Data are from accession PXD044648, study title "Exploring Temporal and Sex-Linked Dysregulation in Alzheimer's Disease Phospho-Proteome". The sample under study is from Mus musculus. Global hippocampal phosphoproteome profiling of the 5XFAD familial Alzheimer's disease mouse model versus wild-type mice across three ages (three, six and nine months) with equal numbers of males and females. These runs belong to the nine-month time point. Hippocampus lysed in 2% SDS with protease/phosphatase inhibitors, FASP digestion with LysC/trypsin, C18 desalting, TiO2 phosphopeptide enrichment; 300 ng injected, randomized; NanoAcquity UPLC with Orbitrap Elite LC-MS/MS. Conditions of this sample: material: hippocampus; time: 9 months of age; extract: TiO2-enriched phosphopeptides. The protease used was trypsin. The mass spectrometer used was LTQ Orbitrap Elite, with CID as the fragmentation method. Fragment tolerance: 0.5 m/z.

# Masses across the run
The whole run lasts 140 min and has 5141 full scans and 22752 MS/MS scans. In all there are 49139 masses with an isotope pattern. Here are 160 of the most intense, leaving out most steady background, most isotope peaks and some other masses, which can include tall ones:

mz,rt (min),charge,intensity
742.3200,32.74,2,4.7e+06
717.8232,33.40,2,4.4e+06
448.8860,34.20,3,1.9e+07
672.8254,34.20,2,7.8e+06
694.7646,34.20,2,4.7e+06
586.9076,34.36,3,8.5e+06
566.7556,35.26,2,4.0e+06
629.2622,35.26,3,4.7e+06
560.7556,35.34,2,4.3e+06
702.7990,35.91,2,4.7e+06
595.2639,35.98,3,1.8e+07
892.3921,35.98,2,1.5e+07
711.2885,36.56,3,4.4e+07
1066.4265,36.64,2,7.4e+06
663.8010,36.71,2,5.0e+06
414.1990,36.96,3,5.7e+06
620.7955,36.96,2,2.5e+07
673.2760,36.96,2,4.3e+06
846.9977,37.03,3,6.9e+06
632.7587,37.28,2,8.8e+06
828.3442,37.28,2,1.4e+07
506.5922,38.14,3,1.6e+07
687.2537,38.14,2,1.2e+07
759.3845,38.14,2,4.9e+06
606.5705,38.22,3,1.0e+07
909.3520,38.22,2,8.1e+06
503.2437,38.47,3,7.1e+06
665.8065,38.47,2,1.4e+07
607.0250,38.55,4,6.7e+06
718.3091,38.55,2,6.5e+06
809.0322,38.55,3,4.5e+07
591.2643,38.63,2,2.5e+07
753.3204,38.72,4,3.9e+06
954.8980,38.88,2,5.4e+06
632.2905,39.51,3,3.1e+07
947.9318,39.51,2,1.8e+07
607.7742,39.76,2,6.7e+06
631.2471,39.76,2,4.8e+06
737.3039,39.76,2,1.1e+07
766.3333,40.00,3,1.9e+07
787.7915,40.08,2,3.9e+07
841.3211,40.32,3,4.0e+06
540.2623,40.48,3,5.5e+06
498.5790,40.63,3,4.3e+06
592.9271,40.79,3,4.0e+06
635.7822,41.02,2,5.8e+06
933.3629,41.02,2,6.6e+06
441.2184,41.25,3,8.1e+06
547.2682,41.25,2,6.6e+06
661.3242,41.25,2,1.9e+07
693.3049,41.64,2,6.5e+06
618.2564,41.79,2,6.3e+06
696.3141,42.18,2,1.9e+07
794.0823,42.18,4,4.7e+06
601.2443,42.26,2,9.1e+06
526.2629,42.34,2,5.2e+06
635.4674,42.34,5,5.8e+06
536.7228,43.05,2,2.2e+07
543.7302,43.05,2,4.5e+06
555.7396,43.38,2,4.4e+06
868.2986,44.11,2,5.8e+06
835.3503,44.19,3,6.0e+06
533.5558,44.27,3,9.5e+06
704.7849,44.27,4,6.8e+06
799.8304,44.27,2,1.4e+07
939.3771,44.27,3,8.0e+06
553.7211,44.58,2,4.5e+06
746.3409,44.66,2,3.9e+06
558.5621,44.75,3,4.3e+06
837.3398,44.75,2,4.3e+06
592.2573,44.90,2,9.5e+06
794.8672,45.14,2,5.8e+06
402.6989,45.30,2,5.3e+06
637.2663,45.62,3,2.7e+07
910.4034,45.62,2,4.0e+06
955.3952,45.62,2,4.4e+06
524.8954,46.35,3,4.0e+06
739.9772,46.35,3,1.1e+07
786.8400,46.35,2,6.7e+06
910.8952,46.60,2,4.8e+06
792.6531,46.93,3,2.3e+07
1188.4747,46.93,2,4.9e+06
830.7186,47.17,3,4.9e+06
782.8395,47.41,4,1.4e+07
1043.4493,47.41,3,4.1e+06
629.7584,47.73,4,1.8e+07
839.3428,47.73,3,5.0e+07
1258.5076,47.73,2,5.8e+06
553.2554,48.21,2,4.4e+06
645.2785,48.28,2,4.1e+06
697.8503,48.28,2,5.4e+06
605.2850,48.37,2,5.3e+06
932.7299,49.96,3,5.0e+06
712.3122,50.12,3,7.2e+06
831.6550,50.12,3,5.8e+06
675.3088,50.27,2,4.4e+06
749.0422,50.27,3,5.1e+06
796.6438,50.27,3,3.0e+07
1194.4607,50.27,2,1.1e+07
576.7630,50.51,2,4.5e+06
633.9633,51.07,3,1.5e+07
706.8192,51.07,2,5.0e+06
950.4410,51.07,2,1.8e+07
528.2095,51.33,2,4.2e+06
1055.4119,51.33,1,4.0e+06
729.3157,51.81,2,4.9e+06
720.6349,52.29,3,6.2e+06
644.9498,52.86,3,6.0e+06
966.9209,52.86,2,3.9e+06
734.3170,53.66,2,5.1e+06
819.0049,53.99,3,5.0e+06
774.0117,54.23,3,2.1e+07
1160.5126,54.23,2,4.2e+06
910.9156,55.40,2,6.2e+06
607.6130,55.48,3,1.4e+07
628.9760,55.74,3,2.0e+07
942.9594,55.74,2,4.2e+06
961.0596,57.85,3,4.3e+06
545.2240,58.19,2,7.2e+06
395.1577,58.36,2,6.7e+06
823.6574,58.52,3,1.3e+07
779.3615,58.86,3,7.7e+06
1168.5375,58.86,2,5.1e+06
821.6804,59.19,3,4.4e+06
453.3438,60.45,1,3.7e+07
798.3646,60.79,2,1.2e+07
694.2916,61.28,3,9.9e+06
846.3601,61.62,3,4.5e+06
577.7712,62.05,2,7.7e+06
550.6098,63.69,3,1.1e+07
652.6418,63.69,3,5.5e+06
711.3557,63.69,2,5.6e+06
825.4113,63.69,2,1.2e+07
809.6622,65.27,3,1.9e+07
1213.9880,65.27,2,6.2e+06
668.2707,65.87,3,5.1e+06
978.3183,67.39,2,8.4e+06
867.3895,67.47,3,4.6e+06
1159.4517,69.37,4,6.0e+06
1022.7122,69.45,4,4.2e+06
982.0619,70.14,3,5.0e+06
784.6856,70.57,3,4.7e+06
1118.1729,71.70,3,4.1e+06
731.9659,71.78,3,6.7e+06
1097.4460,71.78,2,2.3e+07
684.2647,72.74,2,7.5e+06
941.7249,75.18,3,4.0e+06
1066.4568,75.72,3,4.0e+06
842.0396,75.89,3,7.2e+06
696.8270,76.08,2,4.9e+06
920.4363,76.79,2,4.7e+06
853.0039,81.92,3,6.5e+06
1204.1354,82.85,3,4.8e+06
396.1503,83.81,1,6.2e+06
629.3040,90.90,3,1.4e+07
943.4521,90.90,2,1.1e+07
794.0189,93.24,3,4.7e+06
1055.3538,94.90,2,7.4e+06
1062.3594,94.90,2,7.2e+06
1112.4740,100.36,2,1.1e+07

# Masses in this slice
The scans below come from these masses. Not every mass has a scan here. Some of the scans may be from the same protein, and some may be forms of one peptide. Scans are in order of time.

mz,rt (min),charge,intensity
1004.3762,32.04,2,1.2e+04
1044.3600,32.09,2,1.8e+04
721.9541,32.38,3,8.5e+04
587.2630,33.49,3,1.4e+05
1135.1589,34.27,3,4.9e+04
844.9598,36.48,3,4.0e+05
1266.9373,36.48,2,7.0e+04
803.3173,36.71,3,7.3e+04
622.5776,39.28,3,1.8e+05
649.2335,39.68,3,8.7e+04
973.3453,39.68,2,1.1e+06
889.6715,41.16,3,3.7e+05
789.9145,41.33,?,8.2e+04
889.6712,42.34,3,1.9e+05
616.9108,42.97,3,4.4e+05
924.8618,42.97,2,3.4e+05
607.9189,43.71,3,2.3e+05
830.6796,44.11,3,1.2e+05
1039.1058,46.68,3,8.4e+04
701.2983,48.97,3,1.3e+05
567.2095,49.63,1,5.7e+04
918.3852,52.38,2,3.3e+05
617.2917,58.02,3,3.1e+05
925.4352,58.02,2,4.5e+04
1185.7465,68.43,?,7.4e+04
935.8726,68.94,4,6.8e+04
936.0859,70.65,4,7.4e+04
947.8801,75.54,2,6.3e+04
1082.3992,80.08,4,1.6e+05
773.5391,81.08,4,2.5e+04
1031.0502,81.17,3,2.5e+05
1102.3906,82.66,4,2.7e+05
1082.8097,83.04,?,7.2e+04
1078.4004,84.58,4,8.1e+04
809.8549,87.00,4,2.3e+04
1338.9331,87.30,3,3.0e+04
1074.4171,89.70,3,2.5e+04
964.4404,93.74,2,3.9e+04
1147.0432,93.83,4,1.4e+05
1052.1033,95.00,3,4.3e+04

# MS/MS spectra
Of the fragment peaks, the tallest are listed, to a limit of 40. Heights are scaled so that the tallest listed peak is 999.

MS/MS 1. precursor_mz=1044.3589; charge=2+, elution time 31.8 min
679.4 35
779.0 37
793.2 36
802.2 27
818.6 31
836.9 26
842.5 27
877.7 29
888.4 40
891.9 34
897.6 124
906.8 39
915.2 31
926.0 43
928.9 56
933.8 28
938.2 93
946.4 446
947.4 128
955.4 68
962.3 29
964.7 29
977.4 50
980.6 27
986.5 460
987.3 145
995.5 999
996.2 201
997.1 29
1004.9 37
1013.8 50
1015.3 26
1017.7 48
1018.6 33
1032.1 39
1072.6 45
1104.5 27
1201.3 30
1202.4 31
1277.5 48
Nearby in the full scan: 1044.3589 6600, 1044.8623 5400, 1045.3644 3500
Candidate: THS[+79.9663]REQS[+79.9663]SQES[+79.9663]GEETR, probability 0.15 / T[+79.9663]HS[+79.9663]REQSSQES[+79.9663]GEETR, probability 0.10 / T[+79.9663]HSREQS[+79.9663]SQES[+79.9663]GEETR, probability 0.05
Localization is not certain.
Explained peaks (best match): 1015.3 is y8, 986.5 is b7, 1201.3 is b9 +SQ, 802.2 is b6-NH3, 888.4 is b7-H3PO4, 995.5 is prec-H3PO4++, 987.3 is b7 isotope

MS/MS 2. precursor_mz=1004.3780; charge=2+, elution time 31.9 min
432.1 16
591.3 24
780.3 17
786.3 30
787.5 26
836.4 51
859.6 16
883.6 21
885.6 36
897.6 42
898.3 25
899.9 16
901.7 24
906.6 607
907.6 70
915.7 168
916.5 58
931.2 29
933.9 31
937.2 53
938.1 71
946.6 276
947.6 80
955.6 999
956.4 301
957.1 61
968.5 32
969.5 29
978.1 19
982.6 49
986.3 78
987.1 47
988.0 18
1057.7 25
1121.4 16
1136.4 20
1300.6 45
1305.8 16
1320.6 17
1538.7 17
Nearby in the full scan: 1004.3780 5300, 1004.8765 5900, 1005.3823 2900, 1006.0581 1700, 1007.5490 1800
Candidate: THS[+79.9663]REQSSQES[+79.9663]GEETR, probability 0.25 / THS[+79.9663]REQS[+79.9663]SQESGEETR, probability 0.20 / THSREQS[+79.9663]SQES[+79.9663]GEETR, probability 0.15 / THSREQSS[+79.9663]QES[+79.9663]GEETR, probability 0.10
Localization is not certain.
Explained peaks (best match): 591.3 is y5, 885.6 is y14++, 906.6 is b7, 1121.4 is b9 +SQ, 1300.6 is y11-NH3, 836.4 is y14-H3PO4++, 955.6 is prec-H3PO4++, 907.6 is b7 isotope

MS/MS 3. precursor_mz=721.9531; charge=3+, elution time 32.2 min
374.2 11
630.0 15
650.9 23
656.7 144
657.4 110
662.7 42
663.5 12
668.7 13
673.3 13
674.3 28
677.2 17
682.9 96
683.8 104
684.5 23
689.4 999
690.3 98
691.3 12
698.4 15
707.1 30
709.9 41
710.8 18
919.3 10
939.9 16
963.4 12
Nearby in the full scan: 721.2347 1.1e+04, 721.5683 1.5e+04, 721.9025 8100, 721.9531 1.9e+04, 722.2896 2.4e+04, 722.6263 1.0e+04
Candidate: THS[+79.9663]REQSSQES[+79.9663]GEETRR, probability 0.25 / THS[+79.9663]REQSS[+79.9663]QESGEETRR, probability 0.15 / THS[+79.9663]REQS[+79.9663]SQESGEETRR, probability 0.10 / T[+79.9663]HSREQSS[+79.9663]QESGEETRR, probability 0.10
Localization is not certain.
Explained peaks (best match): 674.3 is b5-NH3, 689.4 is prec-H3PO4+++

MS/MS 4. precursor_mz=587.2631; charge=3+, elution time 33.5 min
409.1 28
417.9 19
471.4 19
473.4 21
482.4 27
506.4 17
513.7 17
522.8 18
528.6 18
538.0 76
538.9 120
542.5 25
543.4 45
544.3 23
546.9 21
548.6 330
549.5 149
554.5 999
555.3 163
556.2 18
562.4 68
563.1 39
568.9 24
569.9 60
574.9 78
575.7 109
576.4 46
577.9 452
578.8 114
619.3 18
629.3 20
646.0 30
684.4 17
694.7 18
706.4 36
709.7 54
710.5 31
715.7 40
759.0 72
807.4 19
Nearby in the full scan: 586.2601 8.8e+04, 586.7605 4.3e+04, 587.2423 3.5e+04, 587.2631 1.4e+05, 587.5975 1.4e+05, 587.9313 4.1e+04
Candidate: NEKS[+79.9663]EEEQSSASVKK, probability 0.90
Explained peaks: 706.4 is y7, 482.4 is y9++ +EQ, 546.9 is y10++ +E, 646.0 is y12-H3PO4++, 538.9 is b14+++ or b4, 554.5 is prec-H3PO4+++

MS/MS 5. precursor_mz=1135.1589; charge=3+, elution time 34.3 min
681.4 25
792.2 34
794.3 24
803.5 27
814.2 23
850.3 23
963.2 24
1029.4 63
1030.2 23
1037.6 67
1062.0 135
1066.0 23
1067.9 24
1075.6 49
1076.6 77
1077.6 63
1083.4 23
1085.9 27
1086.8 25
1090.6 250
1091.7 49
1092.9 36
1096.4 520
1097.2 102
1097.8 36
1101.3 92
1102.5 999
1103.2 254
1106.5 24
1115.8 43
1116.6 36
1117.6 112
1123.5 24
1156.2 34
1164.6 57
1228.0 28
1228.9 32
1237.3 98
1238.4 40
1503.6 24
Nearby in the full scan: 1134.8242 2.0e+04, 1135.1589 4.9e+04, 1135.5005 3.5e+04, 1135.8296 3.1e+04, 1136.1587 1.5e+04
Candidate: SDQSSTEDSGKPTGGNSGKPT[+79.9663]GGDSGKPTEAGSNK picked at isotope +1, probability 0.15 / SDQSSTEDSGKPTGGNS[+79.9663]GKPTGGDSGKPTEAGSNK picked at isotope +1, probability 0.10 / SDQSSTEDS[+79.9663]GKPTGGNSGKPTGGDSGKPTEAGSNK picked at isotope +1, probability 0.10 / SDQSSTEDSGKPT[+79.9663]GGNSGKPTGGDSGKPTEAGSNK picked at isotope +1, probability 0.05
Localization is not certain.
Explained peaks (best match): 803.5 is y8, 1075.6 is y11 +SGK, 850.3 is b8, 1164.6 is b24++, 1029.4 is b22-H3PO4++, 1115.8 is b24-H3PO4++, 1102.5 is prec-H3PO4+++

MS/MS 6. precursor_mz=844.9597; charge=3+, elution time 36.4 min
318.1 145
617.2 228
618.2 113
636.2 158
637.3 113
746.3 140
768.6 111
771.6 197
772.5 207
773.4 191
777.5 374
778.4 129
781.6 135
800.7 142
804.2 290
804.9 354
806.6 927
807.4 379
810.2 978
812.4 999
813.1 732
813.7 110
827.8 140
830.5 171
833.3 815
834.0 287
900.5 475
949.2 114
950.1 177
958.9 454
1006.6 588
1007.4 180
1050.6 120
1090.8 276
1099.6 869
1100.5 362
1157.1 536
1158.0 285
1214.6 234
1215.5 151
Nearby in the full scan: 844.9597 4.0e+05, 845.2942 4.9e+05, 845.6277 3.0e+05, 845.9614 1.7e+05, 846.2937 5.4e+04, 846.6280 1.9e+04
Candidate: DDEKEPEEGEDDRDS[+79.9663]ANGEDDS, probability 0.99
Explained peaks: 636.2 is y6, 781.6 is y14++, 958.9 is y17++ +PEE, 768.6 is y20+++ +EKE, 806.6 is y21+++ +D, 617.2 is b5, 830.5 is b14++, 949.2 is b16++ +S[+79.9663]A, 1006.6 is b17++ +N, 1099.6 is b19++ +GE, 1157.1 is b20++ +D, 1214.6 is b21++ +D, 810.2 is b21+++, 318.1 is y3-H2O, 900.5 is b16-H3PO4++, 1050.6 is b19-H3PO4++, 777.5 is b21-H3PO4+++, 1090.8 is b19-NH3++ or b19-H2O++, 812.4 is prec-H3PO4+++, 618.2 is b5 isotope

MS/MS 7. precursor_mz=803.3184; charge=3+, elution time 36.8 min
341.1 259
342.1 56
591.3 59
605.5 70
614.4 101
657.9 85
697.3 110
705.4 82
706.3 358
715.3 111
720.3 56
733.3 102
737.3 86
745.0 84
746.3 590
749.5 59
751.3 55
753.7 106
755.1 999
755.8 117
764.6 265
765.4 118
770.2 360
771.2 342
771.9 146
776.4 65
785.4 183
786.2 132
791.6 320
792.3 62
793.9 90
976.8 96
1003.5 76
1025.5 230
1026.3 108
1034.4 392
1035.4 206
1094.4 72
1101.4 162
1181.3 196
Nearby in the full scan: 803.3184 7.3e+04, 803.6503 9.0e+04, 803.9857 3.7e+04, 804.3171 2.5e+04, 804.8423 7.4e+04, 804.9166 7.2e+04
Candidate: TGSEHNGPM[+15.9949]DGQSGSETS[+79.9663]PDPPK, probability 0.80
Explained peaks: 341.1 is y3 +PPK, 720.3 is y6 +S[+79.9663]PD, 1094.4 is y10, 1181.3 is y11 +S, 591.3 is y11++, 614.4 is b12++, 657.9 is b13++ +S, 976.8 is b19++, 1034.4 is b20++ +D, 605.5 is b12-H2O++, 785.4 is b16-H2O++, 1025.5 is b20-H2O++ or b10-NH3

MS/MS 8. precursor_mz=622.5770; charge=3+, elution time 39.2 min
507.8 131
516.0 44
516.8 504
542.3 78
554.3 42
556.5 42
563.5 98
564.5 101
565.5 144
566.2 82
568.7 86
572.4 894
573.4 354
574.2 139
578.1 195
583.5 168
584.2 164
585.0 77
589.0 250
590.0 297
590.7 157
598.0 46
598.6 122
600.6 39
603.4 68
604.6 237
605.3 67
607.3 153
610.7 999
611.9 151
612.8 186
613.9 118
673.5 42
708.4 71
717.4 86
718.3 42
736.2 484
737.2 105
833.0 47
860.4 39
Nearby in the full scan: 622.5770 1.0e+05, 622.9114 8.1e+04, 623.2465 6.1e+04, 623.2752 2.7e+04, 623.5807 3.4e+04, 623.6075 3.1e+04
Candidate: ESSESTNT[+79.9663]TIEDEDTK, probability 0.35 / ESSES[+79.9663]TNTTIEDEDTK, probability 0.15 / ESS[+79.9663]ESTNTTIEDEDTK, probability 0.15 / ES[+79.9663]SESTNTTIEDEDTK, probability 0.10
Localization is not certain.
Explained peaks (best match): 607.3 is y5, 736.2 is y6 +E, 516.8 is b10-H3PO4++, 717.4 is y12++ or b7-H2O, 590.0 is prec-H3PO4+++, 737.2 is y6 isotope

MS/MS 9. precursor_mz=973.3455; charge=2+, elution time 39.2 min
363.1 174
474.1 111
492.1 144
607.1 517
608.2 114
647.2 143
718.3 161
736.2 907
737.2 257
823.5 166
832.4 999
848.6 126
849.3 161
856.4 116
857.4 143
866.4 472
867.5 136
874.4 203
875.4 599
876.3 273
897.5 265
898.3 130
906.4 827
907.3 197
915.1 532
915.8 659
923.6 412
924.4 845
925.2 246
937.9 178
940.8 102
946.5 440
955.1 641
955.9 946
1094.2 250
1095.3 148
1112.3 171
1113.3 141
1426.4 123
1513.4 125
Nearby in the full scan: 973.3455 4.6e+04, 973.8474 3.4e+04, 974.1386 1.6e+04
Candidate: ESSEST[+79.9663]NTT[+79.9663]IEDEDTK, probability 0.15 / ESSEST[+79.9663]NT[+79.9663]TIEDEDTK, probability 0.15 / ESSES[+79.9663]TNTT[+79.9663]IEDEDTK, probability 0.10 / ES[+79.9663]SESTNTT[+79.9663]IEDEDTK, probability 0.10
Localization is not certain.
Explained peaks (best match): 363.1 is y3 +DTK, 492.1 is y4 +E, 607.1 is y5 +D, 736.2 is y6 +E, 849.3 is y7 +I, 1426.4 is y11, 1513.4 is y12 +S, 474.1 is y4-H2O, 718.3 is y6-H2O, 856.4 is y14-H2O++, 1112.3 is b10-H3PO4, 924.4 is prec-H3PO4++, 608.2 is y5 isotope, 737.2 is y6 isotope, 1113.3 is b10-H3PO4 isotope

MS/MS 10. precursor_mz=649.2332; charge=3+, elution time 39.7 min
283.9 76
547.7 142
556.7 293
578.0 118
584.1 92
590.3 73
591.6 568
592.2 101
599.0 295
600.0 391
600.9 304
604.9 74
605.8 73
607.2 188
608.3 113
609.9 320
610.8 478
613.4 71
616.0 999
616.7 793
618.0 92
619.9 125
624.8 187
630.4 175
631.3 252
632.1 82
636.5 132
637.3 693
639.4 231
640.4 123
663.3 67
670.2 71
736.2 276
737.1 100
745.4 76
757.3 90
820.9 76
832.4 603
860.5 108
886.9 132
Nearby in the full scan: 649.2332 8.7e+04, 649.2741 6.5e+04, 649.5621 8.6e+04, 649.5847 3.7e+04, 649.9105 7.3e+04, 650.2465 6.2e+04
Candidate: ESSES[+79.9663]TNTT[+79.9663]IEDEDTK, probability 0.15 / ESS[+79.9663]ESTNTT[+79.9663]IEDEDTK, probability 0.10 / ES[+79.9663]SESTNTT[+79.9663]IEDEDTK, probability 0.10 / ESSES[+79.9663]TNT[+79.9663]TIEDEDTK, probability 0.10
Localization is not certain.
Explained peaks (best match): 607.2 is y5, 736.2 is y6 +E, 757.3 is y12++, 600.0 is b5, 670.2 is b11++, 624.8 is y11-H3PO4++, 556.7 is b10-H3PO4++, 616.7 is prec-H3PO4+++, 737.1 is y6 isotope

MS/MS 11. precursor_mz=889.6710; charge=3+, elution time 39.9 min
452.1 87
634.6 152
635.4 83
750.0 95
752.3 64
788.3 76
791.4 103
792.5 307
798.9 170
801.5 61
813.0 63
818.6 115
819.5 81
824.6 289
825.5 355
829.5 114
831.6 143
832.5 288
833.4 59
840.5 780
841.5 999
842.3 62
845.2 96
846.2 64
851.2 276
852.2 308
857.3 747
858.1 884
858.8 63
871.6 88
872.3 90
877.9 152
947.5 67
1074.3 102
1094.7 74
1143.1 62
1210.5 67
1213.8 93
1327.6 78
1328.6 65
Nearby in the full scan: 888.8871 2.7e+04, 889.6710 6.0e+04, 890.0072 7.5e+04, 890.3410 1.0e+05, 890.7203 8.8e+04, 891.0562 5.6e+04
Candidate: unidentified

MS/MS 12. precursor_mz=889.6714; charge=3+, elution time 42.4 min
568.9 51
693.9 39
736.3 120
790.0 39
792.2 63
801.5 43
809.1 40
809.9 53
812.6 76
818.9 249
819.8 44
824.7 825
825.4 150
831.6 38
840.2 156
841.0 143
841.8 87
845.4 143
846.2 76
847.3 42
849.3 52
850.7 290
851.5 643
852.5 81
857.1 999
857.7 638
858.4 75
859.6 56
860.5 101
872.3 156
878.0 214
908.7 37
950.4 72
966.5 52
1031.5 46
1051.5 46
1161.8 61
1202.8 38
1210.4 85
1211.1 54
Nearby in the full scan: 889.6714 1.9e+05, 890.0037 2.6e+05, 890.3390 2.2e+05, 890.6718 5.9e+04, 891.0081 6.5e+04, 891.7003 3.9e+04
Candidate: KNDGVKES[+79.9663]S[+79.9663]ES[+79.9663]TNTTIEDEDTK, probability 0.30 / KNDGVKES[+79.9663]S[+79.9663]EST[+79.9663]NTTIEDEDTK, probability 0.15 / KNDGVKESS[+79.9663]ES[+79.9663]T[+79.9663]NTTIEDEDTK, probability 0.15 / KNDGVKES[+79.9663]SES[+79.9663]T[+79.9663]NTTIEDEDTK, probability 0.05
Localization is not certain.
Explained peaks (best match): 736.3 is y6, 849.3 is y7 +I, 950.4 is y8 +T, 1051.5 is y9 +T, 966.5 is b16++, 1210.4 is b20++, 568.9 is b10-H3PO4++, 1161.8 is b20-H3PO4++, 850.7 is b14-H2O++ or b14-NH3++, 857.1 is prec-H3PO4+++

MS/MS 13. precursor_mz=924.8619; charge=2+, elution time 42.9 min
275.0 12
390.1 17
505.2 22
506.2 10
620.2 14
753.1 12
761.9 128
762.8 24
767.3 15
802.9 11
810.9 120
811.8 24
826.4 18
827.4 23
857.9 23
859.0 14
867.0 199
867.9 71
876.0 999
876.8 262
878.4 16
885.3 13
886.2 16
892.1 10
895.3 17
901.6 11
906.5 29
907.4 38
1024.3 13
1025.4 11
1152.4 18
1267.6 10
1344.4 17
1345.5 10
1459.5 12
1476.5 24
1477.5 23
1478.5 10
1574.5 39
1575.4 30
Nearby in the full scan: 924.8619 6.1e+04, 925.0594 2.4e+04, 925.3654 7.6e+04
Candidate: LDGES[+79.9663]DKEQFDDDQK, probability 0.99
Explained peaks: 390.1 is y3 +DQK, 505.2 is y4 +D, 620.2 is y5 +D, 767.3 is y6 +F, 810.9 is y13++, 1344.4 is b11, 1459.5 is b12 +D, 1574.5 is b13 +D, 761.9 is y13-H3PO4++, 1476.5 is b13-H3PO4, 876.0 is prec-H3PO4++, 1345.5 is b11 isotope, 1477.5 is b13-H3PO4 isotope, 1575.4 is b13 isotope

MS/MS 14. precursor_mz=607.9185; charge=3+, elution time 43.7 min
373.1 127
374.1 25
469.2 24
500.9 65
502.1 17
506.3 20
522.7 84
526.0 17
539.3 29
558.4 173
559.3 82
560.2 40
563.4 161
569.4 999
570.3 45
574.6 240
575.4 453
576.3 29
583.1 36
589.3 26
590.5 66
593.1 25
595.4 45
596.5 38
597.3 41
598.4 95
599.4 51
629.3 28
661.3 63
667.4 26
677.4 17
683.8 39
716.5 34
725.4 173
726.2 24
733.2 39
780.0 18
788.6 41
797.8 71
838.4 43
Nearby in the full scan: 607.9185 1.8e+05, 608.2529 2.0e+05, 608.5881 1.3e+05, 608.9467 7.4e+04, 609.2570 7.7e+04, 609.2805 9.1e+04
Candidate: LPEEPS[+79.9663]SEDEQQPEK, probability 0.60 / LPEEPSS[+79.9663]EDEQQPEK, probability 0.25
Localization is not certain.
Explained peaks (best match): 373.1 is y3 +PEK, 629.3 is y5 +QQ, 469.2 is b4, 733.2 is b6 +PS[+79.9663], 597.3 is b10++, 661.3 is b11++ +Q, 725.4 is b12++ +Q, 838.4 is b14++ +PE, 575.4 is prec-H3PO4+++, 374.1 is y3 isotope

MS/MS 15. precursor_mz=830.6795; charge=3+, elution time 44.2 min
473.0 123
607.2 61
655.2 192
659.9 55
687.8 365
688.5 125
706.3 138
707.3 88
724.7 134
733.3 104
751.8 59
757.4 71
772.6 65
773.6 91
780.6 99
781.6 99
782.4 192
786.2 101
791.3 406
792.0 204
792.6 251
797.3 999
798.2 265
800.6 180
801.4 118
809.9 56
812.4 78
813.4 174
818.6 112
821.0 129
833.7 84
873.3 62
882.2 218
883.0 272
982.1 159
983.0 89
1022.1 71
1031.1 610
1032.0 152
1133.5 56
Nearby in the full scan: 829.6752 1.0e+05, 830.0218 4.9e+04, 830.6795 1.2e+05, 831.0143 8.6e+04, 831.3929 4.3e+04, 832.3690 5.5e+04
Candidate: SNESS[+79.9663]PNHSLHNEAADDSQLEK picked at isotope +1, probability 0.25 / SNES[+79.9663]SPNHSLHNEAADDSQLEK picked at isotope +1, probability 0.05 / SNESSPNHSLHNEAADDS[+79.9663]QLEK picked at isotope +1, probability 0.05
Localization is not certain.
Explained peaks (best match): 1133.5 is b10, 1031.1 is y19-H3PO4++, 687.8 is y19-H3PO4+++, 797.3 is prec-H3PO4+++

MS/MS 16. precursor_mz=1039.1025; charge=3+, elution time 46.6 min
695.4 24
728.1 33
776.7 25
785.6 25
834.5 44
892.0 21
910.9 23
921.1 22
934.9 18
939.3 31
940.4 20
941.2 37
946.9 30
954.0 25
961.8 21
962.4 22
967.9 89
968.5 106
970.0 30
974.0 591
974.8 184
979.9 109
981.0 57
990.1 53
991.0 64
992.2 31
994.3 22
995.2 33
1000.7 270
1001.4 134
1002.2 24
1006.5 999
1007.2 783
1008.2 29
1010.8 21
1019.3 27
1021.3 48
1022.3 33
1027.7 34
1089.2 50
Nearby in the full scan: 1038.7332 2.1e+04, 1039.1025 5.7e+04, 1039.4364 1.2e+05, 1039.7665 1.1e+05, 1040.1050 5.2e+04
Candidate: WT[+79.9663]EGGGHSREGVDDQESLRPSNQQAS[+79.9663]K, probability 0.25 / WTEGGGHS[+79.9663]REGVDDQESLRPSNQQAS[+79.9663]K, probability 0.20 / WT[+79.9663]EGGGHSREGVDDQESLRPS[+79.9663]NQQASK, probability 0.15 / WTEGGGHS[+79.9663]REGVDDQESLRPS[+79.9663]NQQASK, probability 0.15
Localization is not certain.
Explained peaks (best match): 939.3 is y8, 970.0 is y17++, 1006.5 is prec-H3PO4+++, 940.4 is y8 isotope

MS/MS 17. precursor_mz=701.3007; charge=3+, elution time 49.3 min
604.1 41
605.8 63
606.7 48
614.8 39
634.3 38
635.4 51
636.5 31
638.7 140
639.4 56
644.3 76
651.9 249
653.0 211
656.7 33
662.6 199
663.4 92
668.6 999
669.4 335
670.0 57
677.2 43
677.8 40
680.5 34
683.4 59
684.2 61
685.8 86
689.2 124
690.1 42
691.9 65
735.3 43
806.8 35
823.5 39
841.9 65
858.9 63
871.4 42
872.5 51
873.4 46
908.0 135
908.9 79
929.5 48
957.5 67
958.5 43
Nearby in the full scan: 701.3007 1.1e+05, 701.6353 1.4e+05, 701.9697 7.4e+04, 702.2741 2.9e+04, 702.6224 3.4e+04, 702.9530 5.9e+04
Candidate: STVASC[+57.0215]MHRQET[+79.9663]VDC[+57.0215]LK, probability 0.70 / STVAS[+79.9663]C[+57.0215]MHRQETVDC[+57.0215]LK, probability 0.30
Localization is not certain.
Explained peaks (best match): 908.0 is y14++, 638.7 is y15+++ +V, 685.8 is b12-H3PO4++, 929.5 is b16-H3PO4++, 668.6 is prec-H3PO4+++

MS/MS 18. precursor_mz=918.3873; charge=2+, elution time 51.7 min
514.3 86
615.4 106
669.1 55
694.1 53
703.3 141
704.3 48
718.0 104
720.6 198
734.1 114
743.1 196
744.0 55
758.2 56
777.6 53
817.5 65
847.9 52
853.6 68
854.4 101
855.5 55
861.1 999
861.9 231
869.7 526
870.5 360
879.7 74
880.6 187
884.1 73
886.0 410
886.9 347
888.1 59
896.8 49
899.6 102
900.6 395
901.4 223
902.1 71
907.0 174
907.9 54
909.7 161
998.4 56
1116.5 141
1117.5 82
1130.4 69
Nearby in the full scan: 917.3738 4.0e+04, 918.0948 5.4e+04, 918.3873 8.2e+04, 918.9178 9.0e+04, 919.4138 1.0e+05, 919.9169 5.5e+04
Candidate: S[+79.9663]PSPPPDGS[+79.9663]PAATPEIR, probability 0.45 / SPS[+79.9663]PPPDGS[+79.9663]PAATPEIR, probability 0.30 / S[+79.9663]PSPPPDGSPAAT[+79.9663]PEIR, probability 0.05
Localization is not certain.
Explained peaks (best match): 514.3 is y4, 615.4 is y5 +T, 854.4 is y8 +PAA, 743.1 is y14++, 758.2 is b7, 884.1 is b9-H3PO4, 869.7 is prec-H3PO4++, 855.5 is y8 isotope

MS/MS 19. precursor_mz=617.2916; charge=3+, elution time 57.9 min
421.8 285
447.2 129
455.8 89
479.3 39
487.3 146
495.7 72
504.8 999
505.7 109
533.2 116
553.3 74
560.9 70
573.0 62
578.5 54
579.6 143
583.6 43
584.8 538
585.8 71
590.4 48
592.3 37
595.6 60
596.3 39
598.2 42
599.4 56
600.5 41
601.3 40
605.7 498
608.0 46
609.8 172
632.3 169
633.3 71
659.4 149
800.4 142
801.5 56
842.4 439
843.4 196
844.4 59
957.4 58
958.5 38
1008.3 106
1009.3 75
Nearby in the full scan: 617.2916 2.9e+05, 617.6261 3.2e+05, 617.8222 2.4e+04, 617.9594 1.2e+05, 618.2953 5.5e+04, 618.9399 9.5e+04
Candidate: LHGRS[+79.9663]FDDPIVQTER, probability 0.90
Explained peaks: 533.2 is y4, 632.3 is y5 +V, 842.4 is y7 +PI, 421.8 is y7++, 957.4 is y8 +D, 479.3 is y8++, 800.4 is y13++, 579.6 is y14+++ +H, 1008.3 is b8, 504.8 is b8++, 609.8 is b10++ +PI, 659.4 is b11++ +V, 455.8 is b8-H3PO4++, 560.9 is b10-H3PO4++, 447.2 is b7++ or b4-NH3, 584.8 is prec-H3PO4+++, 633.3 is y5 isotope, 843.4 is y7 isotope, 958.5 is y8 isotope, 1009.3 is b8 isotope

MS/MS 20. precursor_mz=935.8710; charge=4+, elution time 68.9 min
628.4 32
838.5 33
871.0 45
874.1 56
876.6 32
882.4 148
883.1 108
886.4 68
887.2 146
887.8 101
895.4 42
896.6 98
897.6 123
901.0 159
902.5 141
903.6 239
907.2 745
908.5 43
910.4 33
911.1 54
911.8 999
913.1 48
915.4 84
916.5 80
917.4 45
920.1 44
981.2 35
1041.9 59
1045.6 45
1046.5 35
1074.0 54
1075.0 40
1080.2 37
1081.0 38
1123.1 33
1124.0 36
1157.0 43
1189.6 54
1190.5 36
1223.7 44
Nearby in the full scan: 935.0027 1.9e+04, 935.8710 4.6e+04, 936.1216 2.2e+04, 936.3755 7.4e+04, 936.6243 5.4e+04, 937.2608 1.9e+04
Candidate: SSHQDATDPEALWGVHQTEADS[+79.9663]TS[+79.9663]EGPEDEAQR, probability 0.20 / SSHQDATDPEALWGVHQTEADS[+79.9663]T[+79.9663]SEGPEDEAQR, probability 0.10 / SSHQDATDPEALWGVHQTEADST[+79.9663]S[+79.9663]EGPEDEAQR, probability 0.10 / S[+79.9663]SHQDATDPEALWGVHQTEADSTS[+79.9663]EGPEDEAQR, probability 0.10
Localization is not certain.
Explained peaks (best match): 1074.0 is y18++, 981.2 is b18++, 1045.6 is b19++ +E, 1081.0 is b20++ +A, 1223.7 is b23-H3PO4++, 911.8 is prec-H3PO4++++

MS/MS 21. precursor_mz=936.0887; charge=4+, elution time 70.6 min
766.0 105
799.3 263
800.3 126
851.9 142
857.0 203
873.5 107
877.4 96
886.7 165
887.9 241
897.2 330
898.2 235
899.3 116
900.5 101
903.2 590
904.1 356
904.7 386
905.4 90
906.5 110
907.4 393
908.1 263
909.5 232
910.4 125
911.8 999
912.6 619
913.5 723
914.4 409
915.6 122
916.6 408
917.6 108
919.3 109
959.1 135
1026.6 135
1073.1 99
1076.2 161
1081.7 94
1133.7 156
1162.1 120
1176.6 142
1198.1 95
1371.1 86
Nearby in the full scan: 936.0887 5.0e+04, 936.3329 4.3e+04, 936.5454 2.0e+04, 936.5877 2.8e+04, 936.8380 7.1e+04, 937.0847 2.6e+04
Candidate: FSEM[+15.9949]MDHMGGDEDVDLPEVDGADDDSQDS[+79.9663]DDEK, probability 0.25 / FSEMM[+15.9949]DHMGGDEDVDLPEVDGADDDSQDS[+79.9663]DDEK, probability 0.25 / FSEMMDHM[+15.9949]GGDEDVDLPEVDGADDDSQDS[+79.9663]DDEK, probability 0.25 / FSEM[+15.9949]MDHMGGDEDVDLPEVDGADDDS[+79.9663]QDSDDEK, probability 0.15
Localization is not certain.
Explained peaks (best match): 959.1 is y17++, 1073.1 is y19++ +DL, 799.3 is b14++, 857.0 is b15++ +D, 913.5 is b16++ +L, 1026.6 is b18++ +PE, 1076.2 is b19++ +V, 1133.7 is b20++ +D, 1162.1 is b21++ +G, 905.4 is y8-H3PO4, 911.8 is prec-H3PO4++++

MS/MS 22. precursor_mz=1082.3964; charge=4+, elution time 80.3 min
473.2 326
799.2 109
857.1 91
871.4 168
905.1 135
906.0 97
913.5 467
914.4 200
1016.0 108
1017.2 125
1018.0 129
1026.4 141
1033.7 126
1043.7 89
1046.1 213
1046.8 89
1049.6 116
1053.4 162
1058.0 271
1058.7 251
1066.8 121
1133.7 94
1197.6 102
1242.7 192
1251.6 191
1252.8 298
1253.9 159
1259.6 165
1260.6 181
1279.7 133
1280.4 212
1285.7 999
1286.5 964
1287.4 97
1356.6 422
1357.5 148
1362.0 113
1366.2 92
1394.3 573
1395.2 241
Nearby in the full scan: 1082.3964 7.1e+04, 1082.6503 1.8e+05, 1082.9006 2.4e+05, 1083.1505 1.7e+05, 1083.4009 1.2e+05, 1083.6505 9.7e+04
Candidate: FSEMMDHM[+15.9949]GGDEDVDLPEVDGADDDSQDS[+79.9663]DDEKMPDLE, probability 0.15 / FSEMM[+15.9949]DHMGGDEDVDLPEVDGADDDSQDS[+79.9663]DDEKMPDLE, probability 0.15 / FSEM[+15.9949]MDHMGGDEDVDLPEVDGADDDSQDS[+79.9663]DDEKMPDLE, probability 0.15 / FSEMMDHM[+15.9949]GGDEDVDLPEVDGADDDS[+79.9663]QDSDDEKMPDLE, probability 0.10
Localization is not certain.
Explained peaks (best match): 473.2 is y4, 1251.6 is y22++, 799.2 is b14++, 857.1 is b15++ +D, 913.5 is b16++ +L, 1026.4 is b18++ +PE, 1133.7 is b20++ +VD, 1197.6 is b22++ +GA, 1285.7 is b34+++, 1058.0 is prec-H3PO4++++

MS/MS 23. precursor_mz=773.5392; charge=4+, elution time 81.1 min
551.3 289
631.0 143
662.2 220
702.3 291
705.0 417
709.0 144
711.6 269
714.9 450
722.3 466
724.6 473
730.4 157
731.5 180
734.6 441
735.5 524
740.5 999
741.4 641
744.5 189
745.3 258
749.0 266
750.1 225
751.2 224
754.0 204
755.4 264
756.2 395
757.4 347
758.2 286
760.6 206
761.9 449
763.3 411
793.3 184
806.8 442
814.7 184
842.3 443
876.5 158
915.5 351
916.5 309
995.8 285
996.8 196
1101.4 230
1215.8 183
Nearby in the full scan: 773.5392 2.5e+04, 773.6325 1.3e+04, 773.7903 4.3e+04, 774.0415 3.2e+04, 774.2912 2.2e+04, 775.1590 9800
Candidate: ATDS[+79.9663]HS[+79.9663]DS[+79.9663]EEELAAFC[+57.0215]PQLDDSTVAR, probability 0.35 / AT[+79.9663]DSHS[+79.9663]DS[+79.9663]EEELAAFC[+57.0215]PQLDDSTVAR, probability 0.15 / AT[+79.9663]DS[+79.9663]HS[+79.9663]DSEEELAAFC[+57.0215]PQLDDSTVAR, probability 0.15 / AT[+79.9663]DS[+79.9663]HSDS[+79.9663]EEELAAFC[+57.0215]PQLDDSTVAR, probability 0.15
Localization is not certain.
Explained peaks (best match): 763.3 is y7, 876.5 is y8 +L, 1101.4 is y10 +PQ, 551.3 is y10++, 705.0 is y12++ +FC[+57.0215], 740.5 is y13++ +A, 714.9 is b11++, 806.8 is b13++ +LA, 842.3 is b14++ +A, 915.5 is b15++ +F, 745.3 is y7-H2O, 731.5 is y13-H2O++, 722.3 is b12-H3PO4++, 793.3 is b14-H3PO4++, 995.8 is b16++ or b17-H3PO4++

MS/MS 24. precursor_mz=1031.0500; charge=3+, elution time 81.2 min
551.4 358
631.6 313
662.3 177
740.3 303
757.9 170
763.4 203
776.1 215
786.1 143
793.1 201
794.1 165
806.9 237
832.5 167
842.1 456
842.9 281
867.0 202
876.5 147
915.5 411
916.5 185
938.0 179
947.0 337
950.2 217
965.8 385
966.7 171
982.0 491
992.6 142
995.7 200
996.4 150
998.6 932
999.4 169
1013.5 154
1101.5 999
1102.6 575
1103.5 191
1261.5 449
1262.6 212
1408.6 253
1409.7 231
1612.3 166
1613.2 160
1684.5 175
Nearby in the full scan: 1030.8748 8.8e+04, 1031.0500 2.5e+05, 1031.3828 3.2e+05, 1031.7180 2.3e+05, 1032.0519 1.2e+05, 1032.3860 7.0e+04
Candidate: ATDS[+79.9663]HS[+79.9663]DS[+79.9663]EEELAAFC[+57.0215]PQLDDSTVAR, probability 0.35 / AT[+79.9663]DSHS[+79.9663]DS[+79.9663]EEELAAFC[+57.0215]PQLDDSTVAR, probability 0.20 / AT[+79.9663]DS[+79.9663]HSDS[+79.9663]EEELAAFC[+57.0215]PQLDDSTVAR, probability 0.20 / AT[+79.9663]DS[+79.9663]HS[+79.9663]DSEEELAAFC[+57.0215]PQLDDSTVAR, probability 0.15
Localization is not certain.
Explained peaks (best match): 763.4 is y7, 876.5 is y8 +L, 1101.5 is y10 +PQ, 551.4 is y10++, 1261.5 is y11 +C[+57.0215], 631.6 is y11++, 1408.6 is y12 +F, 740.3 is y13++ +A, 832.5 is y15++ +LA, 1612.3 is b13, 806.9 is b13++, 842.1 is b14++ +A, 915.5 is b15++ +F, 757.9 is b13-H3PO4++, 793.1 is b14-H3PO4++, 867.0 is b15-H3PO4++, 947.0 is b16-H3PO4++, 776.1 is y14++ or b7-H3PO4, 995.7 is b16++ or b17-H3PO4++, 998.6 is prec-H3PO4+++, 1102.6 is y10 isotope, 1262.6 is y11 isotope, 1409.7 is y12 isotope, 1613.2 is b13 isotope

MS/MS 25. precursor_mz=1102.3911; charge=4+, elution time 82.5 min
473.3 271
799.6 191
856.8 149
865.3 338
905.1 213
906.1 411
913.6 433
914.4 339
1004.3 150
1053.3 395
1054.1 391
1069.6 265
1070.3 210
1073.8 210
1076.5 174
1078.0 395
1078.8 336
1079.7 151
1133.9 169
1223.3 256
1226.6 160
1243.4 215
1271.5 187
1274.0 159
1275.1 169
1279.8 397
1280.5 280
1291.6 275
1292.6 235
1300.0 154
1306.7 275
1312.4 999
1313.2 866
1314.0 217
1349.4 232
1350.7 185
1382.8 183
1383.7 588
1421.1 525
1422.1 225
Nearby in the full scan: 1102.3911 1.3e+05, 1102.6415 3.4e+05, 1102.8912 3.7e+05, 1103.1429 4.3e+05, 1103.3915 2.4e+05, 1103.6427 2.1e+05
Candidate: FSEMMDHM[+15.9949]GGDEDVDLPEVDGADDDS[+79.9663]QDS[+79.9663]DDEKMPDLE, probability 0.30 / FSEMM[+15.9949]DHMGGDEDVDLPEVDGADDDS[+79.9663]QDS[+79.9663]DDEKMPDLE, probability 0.25 / FSEM[+15.9949]MDHMGGDEDVDLPEVDGADDDS[+79.9663]QDS[+79.9663]DDEKMPDLE, probability 0.25
Localization is not certain.
Explained peaks (best match): 473.3 is y4, 1243.4 is y21++, 1291.6 is y22++ +P, 1383.7 is b12, 799.6 is b14++ +DV, 856.8 is b15++ +D, 913.6 is b16++ +L, 1133.9 is b20++, 1382.8 is b36+++, 1279.8 is b34-H3PO4+++, 1312.4 is b24++ or b34+++, 1078.0 is prec-H3PO4++++

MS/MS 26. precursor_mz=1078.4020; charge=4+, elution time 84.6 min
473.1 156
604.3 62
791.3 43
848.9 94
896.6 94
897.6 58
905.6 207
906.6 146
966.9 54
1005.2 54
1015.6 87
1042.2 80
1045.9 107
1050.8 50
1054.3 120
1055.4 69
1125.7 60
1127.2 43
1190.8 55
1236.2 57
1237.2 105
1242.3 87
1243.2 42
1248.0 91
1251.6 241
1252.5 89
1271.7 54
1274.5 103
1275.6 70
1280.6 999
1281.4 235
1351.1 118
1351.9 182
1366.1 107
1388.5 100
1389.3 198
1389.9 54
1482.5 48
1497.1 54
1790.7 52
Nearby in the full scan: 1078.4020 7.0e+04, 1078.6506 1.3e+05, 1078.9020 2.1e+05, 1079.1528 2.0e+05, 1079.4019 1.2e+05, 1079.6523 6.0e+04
Candidate: FSEMMDHMGGDEDVDLPEVDGADDDSQDS[+79.9663]DDEKMPDLE, probability 0.55 / FSEMMDHMGGDEDVDLPEVDGADDDS[+79.9663]QDSDDEKMPDLE, probability 0.35
Localization is not certain.
Explained peaks (best match): 473.1 is y4, 604.3 is y5 +M, 1251.6 is y22++, 1190.8 is y32+++, 1482.5 is b13, 791.3 is b14++ +V, 848.9 is b15++ +D, 905.6 is b16++ +L, 1125.7 is b20++, 1351.1 is b36+++, 896.6 is b16-H2O++, 1388.5 is y37+++ or b37+++, 1054.3 is prec-H3PO4++++

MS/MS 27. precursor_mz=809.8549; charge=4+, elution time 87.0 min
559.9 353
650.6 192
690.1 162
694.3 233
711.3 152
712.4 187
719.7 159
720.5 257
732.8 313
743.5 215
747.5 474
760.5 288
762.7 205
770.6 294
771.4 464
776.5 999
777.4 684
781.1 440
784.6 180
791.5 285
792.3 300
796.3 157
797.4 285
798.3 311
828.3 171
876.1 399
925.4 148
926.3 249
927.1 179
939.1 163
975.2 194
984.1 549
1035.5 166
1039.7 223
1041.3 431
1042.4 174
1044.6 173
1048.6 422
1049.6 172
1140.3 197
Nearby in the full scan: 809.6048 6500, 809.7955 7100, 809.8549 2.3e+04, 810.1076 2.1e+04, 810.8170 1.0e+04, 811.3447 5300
Candidate: QDS[+79.9663]DSDVVDVEDTEQDFIGEDHPVVIPR picked at isotope +1, probability 0.45 / QDSDS[+79.9663]DVVDVEDTEQDFIGEDHPVVIPR picked at isotope +1, probability 0.40
Localization is not certain.
Explained peaks (best match): 559.9 is y10++, 690.1 is y12++ +FI, 747.5 is y13++ +D, 876.1 is y15++ +EQ, 984.1 is y17++ +DT, 1048.6 is y18++ +E, 732.8 is y19+++ +V, 926.3 is b8, 1041.3 is b9 +D, 1140.3 is b10 +V, 1044.6 is y9-NH3, 828.3 is b8-H3PO4, 927.1 is b8 isotope

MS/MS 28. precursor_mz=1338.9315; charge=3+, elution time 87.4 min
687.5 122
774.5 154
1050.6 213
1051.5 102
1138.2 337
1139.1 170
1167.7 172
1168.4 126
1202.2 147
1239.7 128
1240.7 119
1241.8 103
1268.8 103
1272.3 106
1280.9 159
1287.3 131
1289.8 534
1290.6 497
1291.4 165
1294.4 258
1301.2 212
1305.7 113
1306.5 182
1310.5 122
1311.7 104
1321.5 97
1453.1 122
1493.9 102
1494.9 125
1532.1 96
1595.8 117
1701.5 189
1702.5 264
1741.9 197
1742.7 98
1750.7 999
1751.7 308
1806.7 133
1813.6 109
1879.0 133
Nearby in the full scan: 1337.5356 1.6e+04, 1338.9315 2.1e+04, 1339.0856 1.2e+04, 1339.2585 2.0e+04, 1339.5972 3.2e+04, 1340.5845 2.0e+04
Candidate: DSALEPVNGEVMDAALKPSLTTEDEDSTS[+79.9663]EGLEEDLK, probability 0.30 / DSALEPVNGEVMDAALKPSLTTEDEDS[+79.9663]TSEGLEEDLK, probability 0.20 / DSALEPVNGEVMDAALKPS[+79.9663]LTTEDEDSTSEGLEEDLK, probability 0.10 / DSALEPVNGEVMDAALKPSLTTEDEDST[+79.9663]SEGLEEDLK, probability 0.10
Localization is not certain.
Explained peaks (best match): 1138.2 is y20++, 1202.2 is y21++ +K, 1294.4 is y23++ +AL, 1750.7 is y32++, 1280.9 is y24-H3PO4++, 1453.1 is y26++ or y27-H3PO4++, 1701.5 is y32-H3PO4++ or y31++, 1306.5 is prec-H3PO4+++

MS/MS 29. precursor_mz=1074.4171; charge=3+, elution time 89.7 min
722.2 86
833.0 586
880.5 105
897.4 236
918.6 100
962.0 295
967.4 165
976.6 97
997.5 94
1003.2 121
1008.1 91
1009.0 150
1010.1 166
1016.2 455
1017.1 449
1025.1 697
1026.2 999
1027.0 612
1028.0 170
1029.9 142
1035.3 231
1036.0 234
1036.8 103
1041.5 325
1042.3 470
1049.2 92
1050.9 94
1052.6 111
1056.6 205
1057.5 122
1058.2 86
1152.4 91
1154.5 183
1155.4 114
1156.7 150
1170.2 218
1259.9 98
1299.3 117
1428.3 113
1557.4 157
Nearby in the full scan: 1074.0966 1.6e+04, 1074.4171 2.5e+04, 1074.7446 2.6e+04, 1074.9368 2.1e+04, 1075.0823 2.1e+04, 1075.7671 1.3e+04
Candidate: TS[+79.9663]ESS[+79.9663]EEFLEEEPEQGVIDFEDESGDK, probability 0.25 / TSES[+79.9663]S[+79.9663]EEFLEEEPEQGVIDFEDESGDK, probability 0.25 / TS[+79.9663]ES[+79.9663]SEEFLEEEPEQGVIDFEDESGDK, probability 0.25
Localization is not certain.
Explained peaks (best match): 1041.5 is y9, 1154.5 is y10 +I, 833.0 is y15++, 897.4 is y16++ +E, 962.0 is y17++ +E, 1026.2 is y18++ +E, 1156.7 is y20++ +FL, 1170.2 is b9, 1299.3 is b10 +E, 1428.3 is b11 +E, 1557.4 is b12 +E, 1152.4 is b9-H2O, 1155.4 is y10 isotope

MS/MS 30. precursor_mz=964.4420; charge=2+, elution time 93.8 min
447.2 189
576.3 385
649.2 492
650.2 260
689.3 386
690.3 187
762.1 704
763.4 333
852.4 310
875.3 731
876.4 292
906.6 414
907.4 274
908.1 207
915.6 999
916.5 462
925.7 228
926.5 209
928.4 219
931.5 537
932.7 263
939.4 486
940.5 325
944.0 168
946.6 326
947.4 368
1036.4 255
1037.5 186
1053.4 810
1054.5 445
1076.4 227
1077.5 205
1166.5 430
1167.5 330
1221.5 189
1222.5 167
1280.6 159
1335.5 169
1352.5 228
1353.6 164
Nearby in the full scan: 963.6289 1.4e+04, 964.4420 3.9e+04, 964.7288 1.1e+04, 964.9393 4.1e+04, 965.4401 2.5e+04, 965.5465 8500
Candidate: [-17.0265]-QLT[+79.9663]QDLLNSYIENEGK, probability 0.99
Explained peaks: 447.2 is y4, 576.3 is y5 +E, 689.3 is y6 +I, 852.4 is y7 +Y, 939.4 is y8 +S, 1053.4 is y9 +N, 1166.5 is y10 +L, 649.2 is b5, 875.3 is b7 +LL, 1076.4 is b9 +NS, 1352.5 is b11 +YI, 1036.4 is y9-NH3, 1221.5 is b10-H2O, 1335.5 is b11-NH3, 762.1 is b6 or y13++, 915.6 is prec-H3PO4++, 650.2 is b5 isotope, 690.3 is y6 isotope, 876.4 is b7 isotope, 940.5 is y8 isotope, 1037.5 is y9-NH3 isotope, 1054.5 is y9 isotope, 1167.5 is y10 isotope, 1222.5 is b10-H2O isotope, 1353.6 is b11 isotope

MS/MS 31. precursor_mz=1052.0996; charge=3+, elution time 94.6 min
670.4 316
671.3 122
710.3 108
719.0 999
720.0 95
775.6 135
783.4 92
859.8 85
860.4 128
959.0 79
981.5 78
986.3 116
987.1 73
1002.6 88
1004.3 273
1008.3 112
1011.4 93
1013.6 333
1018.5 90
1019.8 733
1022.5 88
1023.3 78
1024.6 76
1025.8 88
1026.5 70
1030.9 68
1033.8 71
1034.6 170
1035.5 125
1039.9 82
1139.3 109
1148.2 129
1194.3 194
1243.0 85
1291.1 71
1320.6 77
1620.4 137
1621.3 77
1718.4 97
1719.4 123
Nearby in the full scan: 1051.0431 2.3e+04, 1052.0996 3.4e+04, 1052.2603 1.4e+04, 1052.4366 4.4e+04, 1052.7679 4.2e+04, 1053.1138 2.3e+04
Candidate: C[+57.0215]YDS[+79.9663]PPS[+79.9663]S[+79.9663]PEMNIPSLNNQLPVDAIR, probability 0.65 / C[+57.0215]Y[+79.9663]DS[+79.9663]PPSS[+79.9663]PEMNIPSLNNQLPVDAIR, probability 0.10
Localization is not certain.
Explained peaks (best match): 670.4 is y6, 783.4 is y7 +L, 719.0 is y13++, 775.6 is y14++ +I, 1011.4 is y18++, 1718.4 is b13, 1008.3 is b16++ +PSL, 1243.0 is b20++, 1620.4 is b13-H3PO4, 1194.3 is b20-H3PO4++, 710.3 is y13-NH3++ or y13-H2O++, 859.8 is b13++ or b14-H3PO4++, 1019.8 is prec-H3PO4+++, 671.3 is y6 isotope, 1621.3 is b13-H3PO4 isotope, 1719.4 is b13 isotope

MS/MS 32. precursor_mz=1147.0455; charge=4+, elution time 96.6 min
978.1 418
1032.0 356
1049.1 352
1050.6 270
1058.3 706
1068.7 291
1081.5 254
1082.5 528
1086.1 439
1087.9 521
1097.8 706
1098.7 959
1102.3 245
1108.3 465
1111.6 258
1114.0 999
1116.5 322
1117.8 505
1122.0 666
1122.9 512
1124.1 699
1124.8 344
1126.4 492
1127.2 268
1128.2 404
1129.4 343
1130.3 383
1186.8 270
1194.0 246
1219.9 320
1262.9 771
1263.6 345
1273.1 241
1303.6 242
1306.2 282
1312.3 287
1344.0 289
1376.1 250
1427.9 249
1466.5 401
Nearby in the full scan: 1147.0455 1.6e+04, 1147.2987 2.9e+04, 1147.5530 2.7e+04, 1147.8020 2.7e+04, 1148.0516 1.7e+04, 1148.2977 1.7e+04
Candidate: not identified

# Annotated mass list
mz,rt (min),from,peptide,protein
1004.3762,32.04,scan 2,THS[+79.9663]REQSSQES[+79.9663]GEETR (only a guess),"Chgb, if the peptide is right"
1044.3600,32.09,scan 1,THS[+79.9663]REQS[+79.9663]SQES[+79.9663]GEETR (only a guess),"Chgb, if the peptide is right"
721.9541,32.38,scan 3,THS[+79.9663]REQSSQES[+79.9663]GEETRR (only a guess),"Chgb, if the peptide is right"
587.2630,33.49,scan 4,NEKS[+79.9663]EEEQSSASVKK,Hnrnpc
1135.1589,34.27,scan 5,SDQSSTEDSGKPTGGNSGKPT[+79.9663]GGDSGKPTEAGSNK picked at isotope +1 (only a guess),"Tgoln1, if the peptide is right"
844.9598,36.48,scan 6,DDEKEPEEGEDDRDS[+79.9663]ANGEDDS,Hnrnpc
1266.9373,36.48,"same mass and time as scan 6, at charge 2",DDEKEPEEGEDDRDS[+79.9663]ANGEDDS,Hnrnpc
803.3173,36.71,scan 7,TGSEHNGPM[+15.9949]DGQSGSETS[+79.9663]PDPPK (uncertain),"Hspa4l, if the peptide is right"
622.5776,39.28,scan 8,ESSESTNT[+79.9663]TIEDEDTK (only a guess),"Camk2a, if the peptide is right"
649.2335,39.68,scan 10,ESSES[+79.9663]TNTT[+79.9663]IEDEDTK (only a guess),"Camk2a, if the peptide is right"
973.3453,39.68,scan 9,ESSEST[+79.9663]NTT[+79.9663]IEDEDTK (only a guess),"Camk2a, if the peptide is right"
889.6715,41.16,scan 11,unassigned,-
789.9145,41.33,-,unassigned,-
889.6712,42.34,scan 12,KNDGVKES[+79.9663]S[+79.9663]ES[+79.9663]TNTTIEDEDTK (only a guess),"Camk2a, if the peptide is right"
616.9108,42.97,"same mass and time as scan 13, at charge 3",LDGES[+79.9663]DKEQFDDDQK,Camsap2
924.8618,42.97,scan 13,LDGES[+79.9663]DKEQFDDDQK,Camsap2
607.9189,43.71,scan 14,LPEEPS[+79.9663]SEDEQQPEK (site uncertain),Itsn1
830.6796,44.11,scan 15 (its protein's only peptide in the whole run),SNESS[+79.9663]PNHSLHNEAADDSQLEK picked at isotope +1 (only a guess),"Kidins220, if the peptide is right (rests on one peptide)"
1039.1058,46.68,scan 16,WT[+79.9663]EGGGHSREGVDDQESLRPSNQQAS[+79.9663]K (only a guess),"Chgb, if the peptide is right"
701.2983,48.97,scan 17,STVASC[+57.0215]MHRQET[+79.9663]VDC[+57.0215]LK (site uncertain),Camk2a
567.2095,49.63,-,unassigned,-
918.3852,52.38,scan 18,S[+79.9663]PSPPPDGS[+79.9663]PAATPEIR (only a guess),"Bin1, if the peptide is right"
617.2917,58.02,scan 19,LHGRS[+79.9663]FDDPIVQTER,Hspa4l
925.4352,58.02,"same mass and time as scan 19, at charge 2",LHGRS[+79.9663]FDDPIVQTER,Hspa4l
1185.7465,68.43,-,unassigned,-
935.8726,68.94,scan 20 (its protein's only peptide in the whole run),SSHQDATDPEALWGVHQTEADS[+79.9663]TS[+79.9663]EGPEDEAQR (only a guess),"Inf2, if the peptide is right (rests on one peptide)"
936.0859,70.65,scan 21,FSEM[+15.9949]MDHMGGDEDVDLPEVDGADDDSQDS[+79.9663]DDEK (site uncertain),Ptges3
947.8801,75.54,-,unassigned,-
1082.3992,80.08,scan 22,FSEMMDHM[+15.9949]GGDEDVDLPEVDGADDDSQDS[+79.9663]DDEKMPDLE (only a guess),"Ptges3, if the peptide is right"
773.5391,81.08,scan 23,ATDS[+79.9663]HS[+79.9663]DS[+79.9663]EEELAAFC[+57.0215]PQLDDSTVAR (site uncertain),Retreg3
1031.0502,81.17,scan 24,ATDS[+79.9663]HS[+79.9663]DS[+79.9663]EEELAAFC[+57.0215]PQLDDSTVAR (site uncertain),Retreg3
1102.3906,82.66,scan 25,FSEMMDHM[+15.9949]GGDEDVDLPEVDGADDDS[+79.9663]QDS[+79.9663]DDEKMPDLE (site uncertain),Ptges3
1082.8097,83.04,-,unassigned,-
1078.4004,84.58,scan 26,FSEMMDHMGGDEDVDLPEVDGADDDSQDS[+79.9663]DDEKMPDLE (site uncertain),Ptges3
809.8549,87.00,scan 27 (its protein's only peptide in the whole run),QDS[+79.9663]DSDVVDVEDTEQDFIGEDHPVVIPR picked at isotope +1 (site uncertain),Camsap1 (rests on one peptide)
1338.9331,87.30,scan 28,DSALEPVNGEVMDAALKPSLTTEDEDSTS[+79.9663]EGLEEDLK (only a guess),"Fam169a, if the peptide is right"
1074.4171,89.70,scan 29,TS[+79.9663]ESS[+79.9663]EEFLEEEPEQGVIDFEDESGDK (only a guess),"Fam169a, if the peptide is right"
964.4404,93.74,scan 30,[-17.0265]-QLT[+79.9663]QDLLNSYIENEGK,Hspa4l
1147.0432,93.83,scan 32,unassigned,-
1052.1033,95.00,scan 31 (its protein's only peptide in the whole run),C[+57.0215]YDS[+79.9663]PPS[+79.9663]S[+79.9663]PEMNIPSLNNQLPVDAIR (uncertain),"Pals2, if the peptide is right (rests on one peptide)"

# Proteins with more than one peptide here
- Scans 4 and 6: 2 peptides of Heterogeneous nuclear ribonucleoproteins C1/C2 (Hnrnpc, Q9Z204). These scans cover residues 238-252 and 292-313 of its 313 residues.
- Scans 19 and 30: 2 peptides of Heat shock 70 kDa protein 4L (Hspa4l, P48722). These scans cover residues 70-84 and 591-606 of its 838 residues. Scan 7 may belong here too.
- Scans 21, 25 and 26: 2 peptides of Prostaglandin E synthase 3 (Ptges3, Q9R0Q7). These scans cover residues 123-160 of its 160 residues. Scan 22 may belong here too.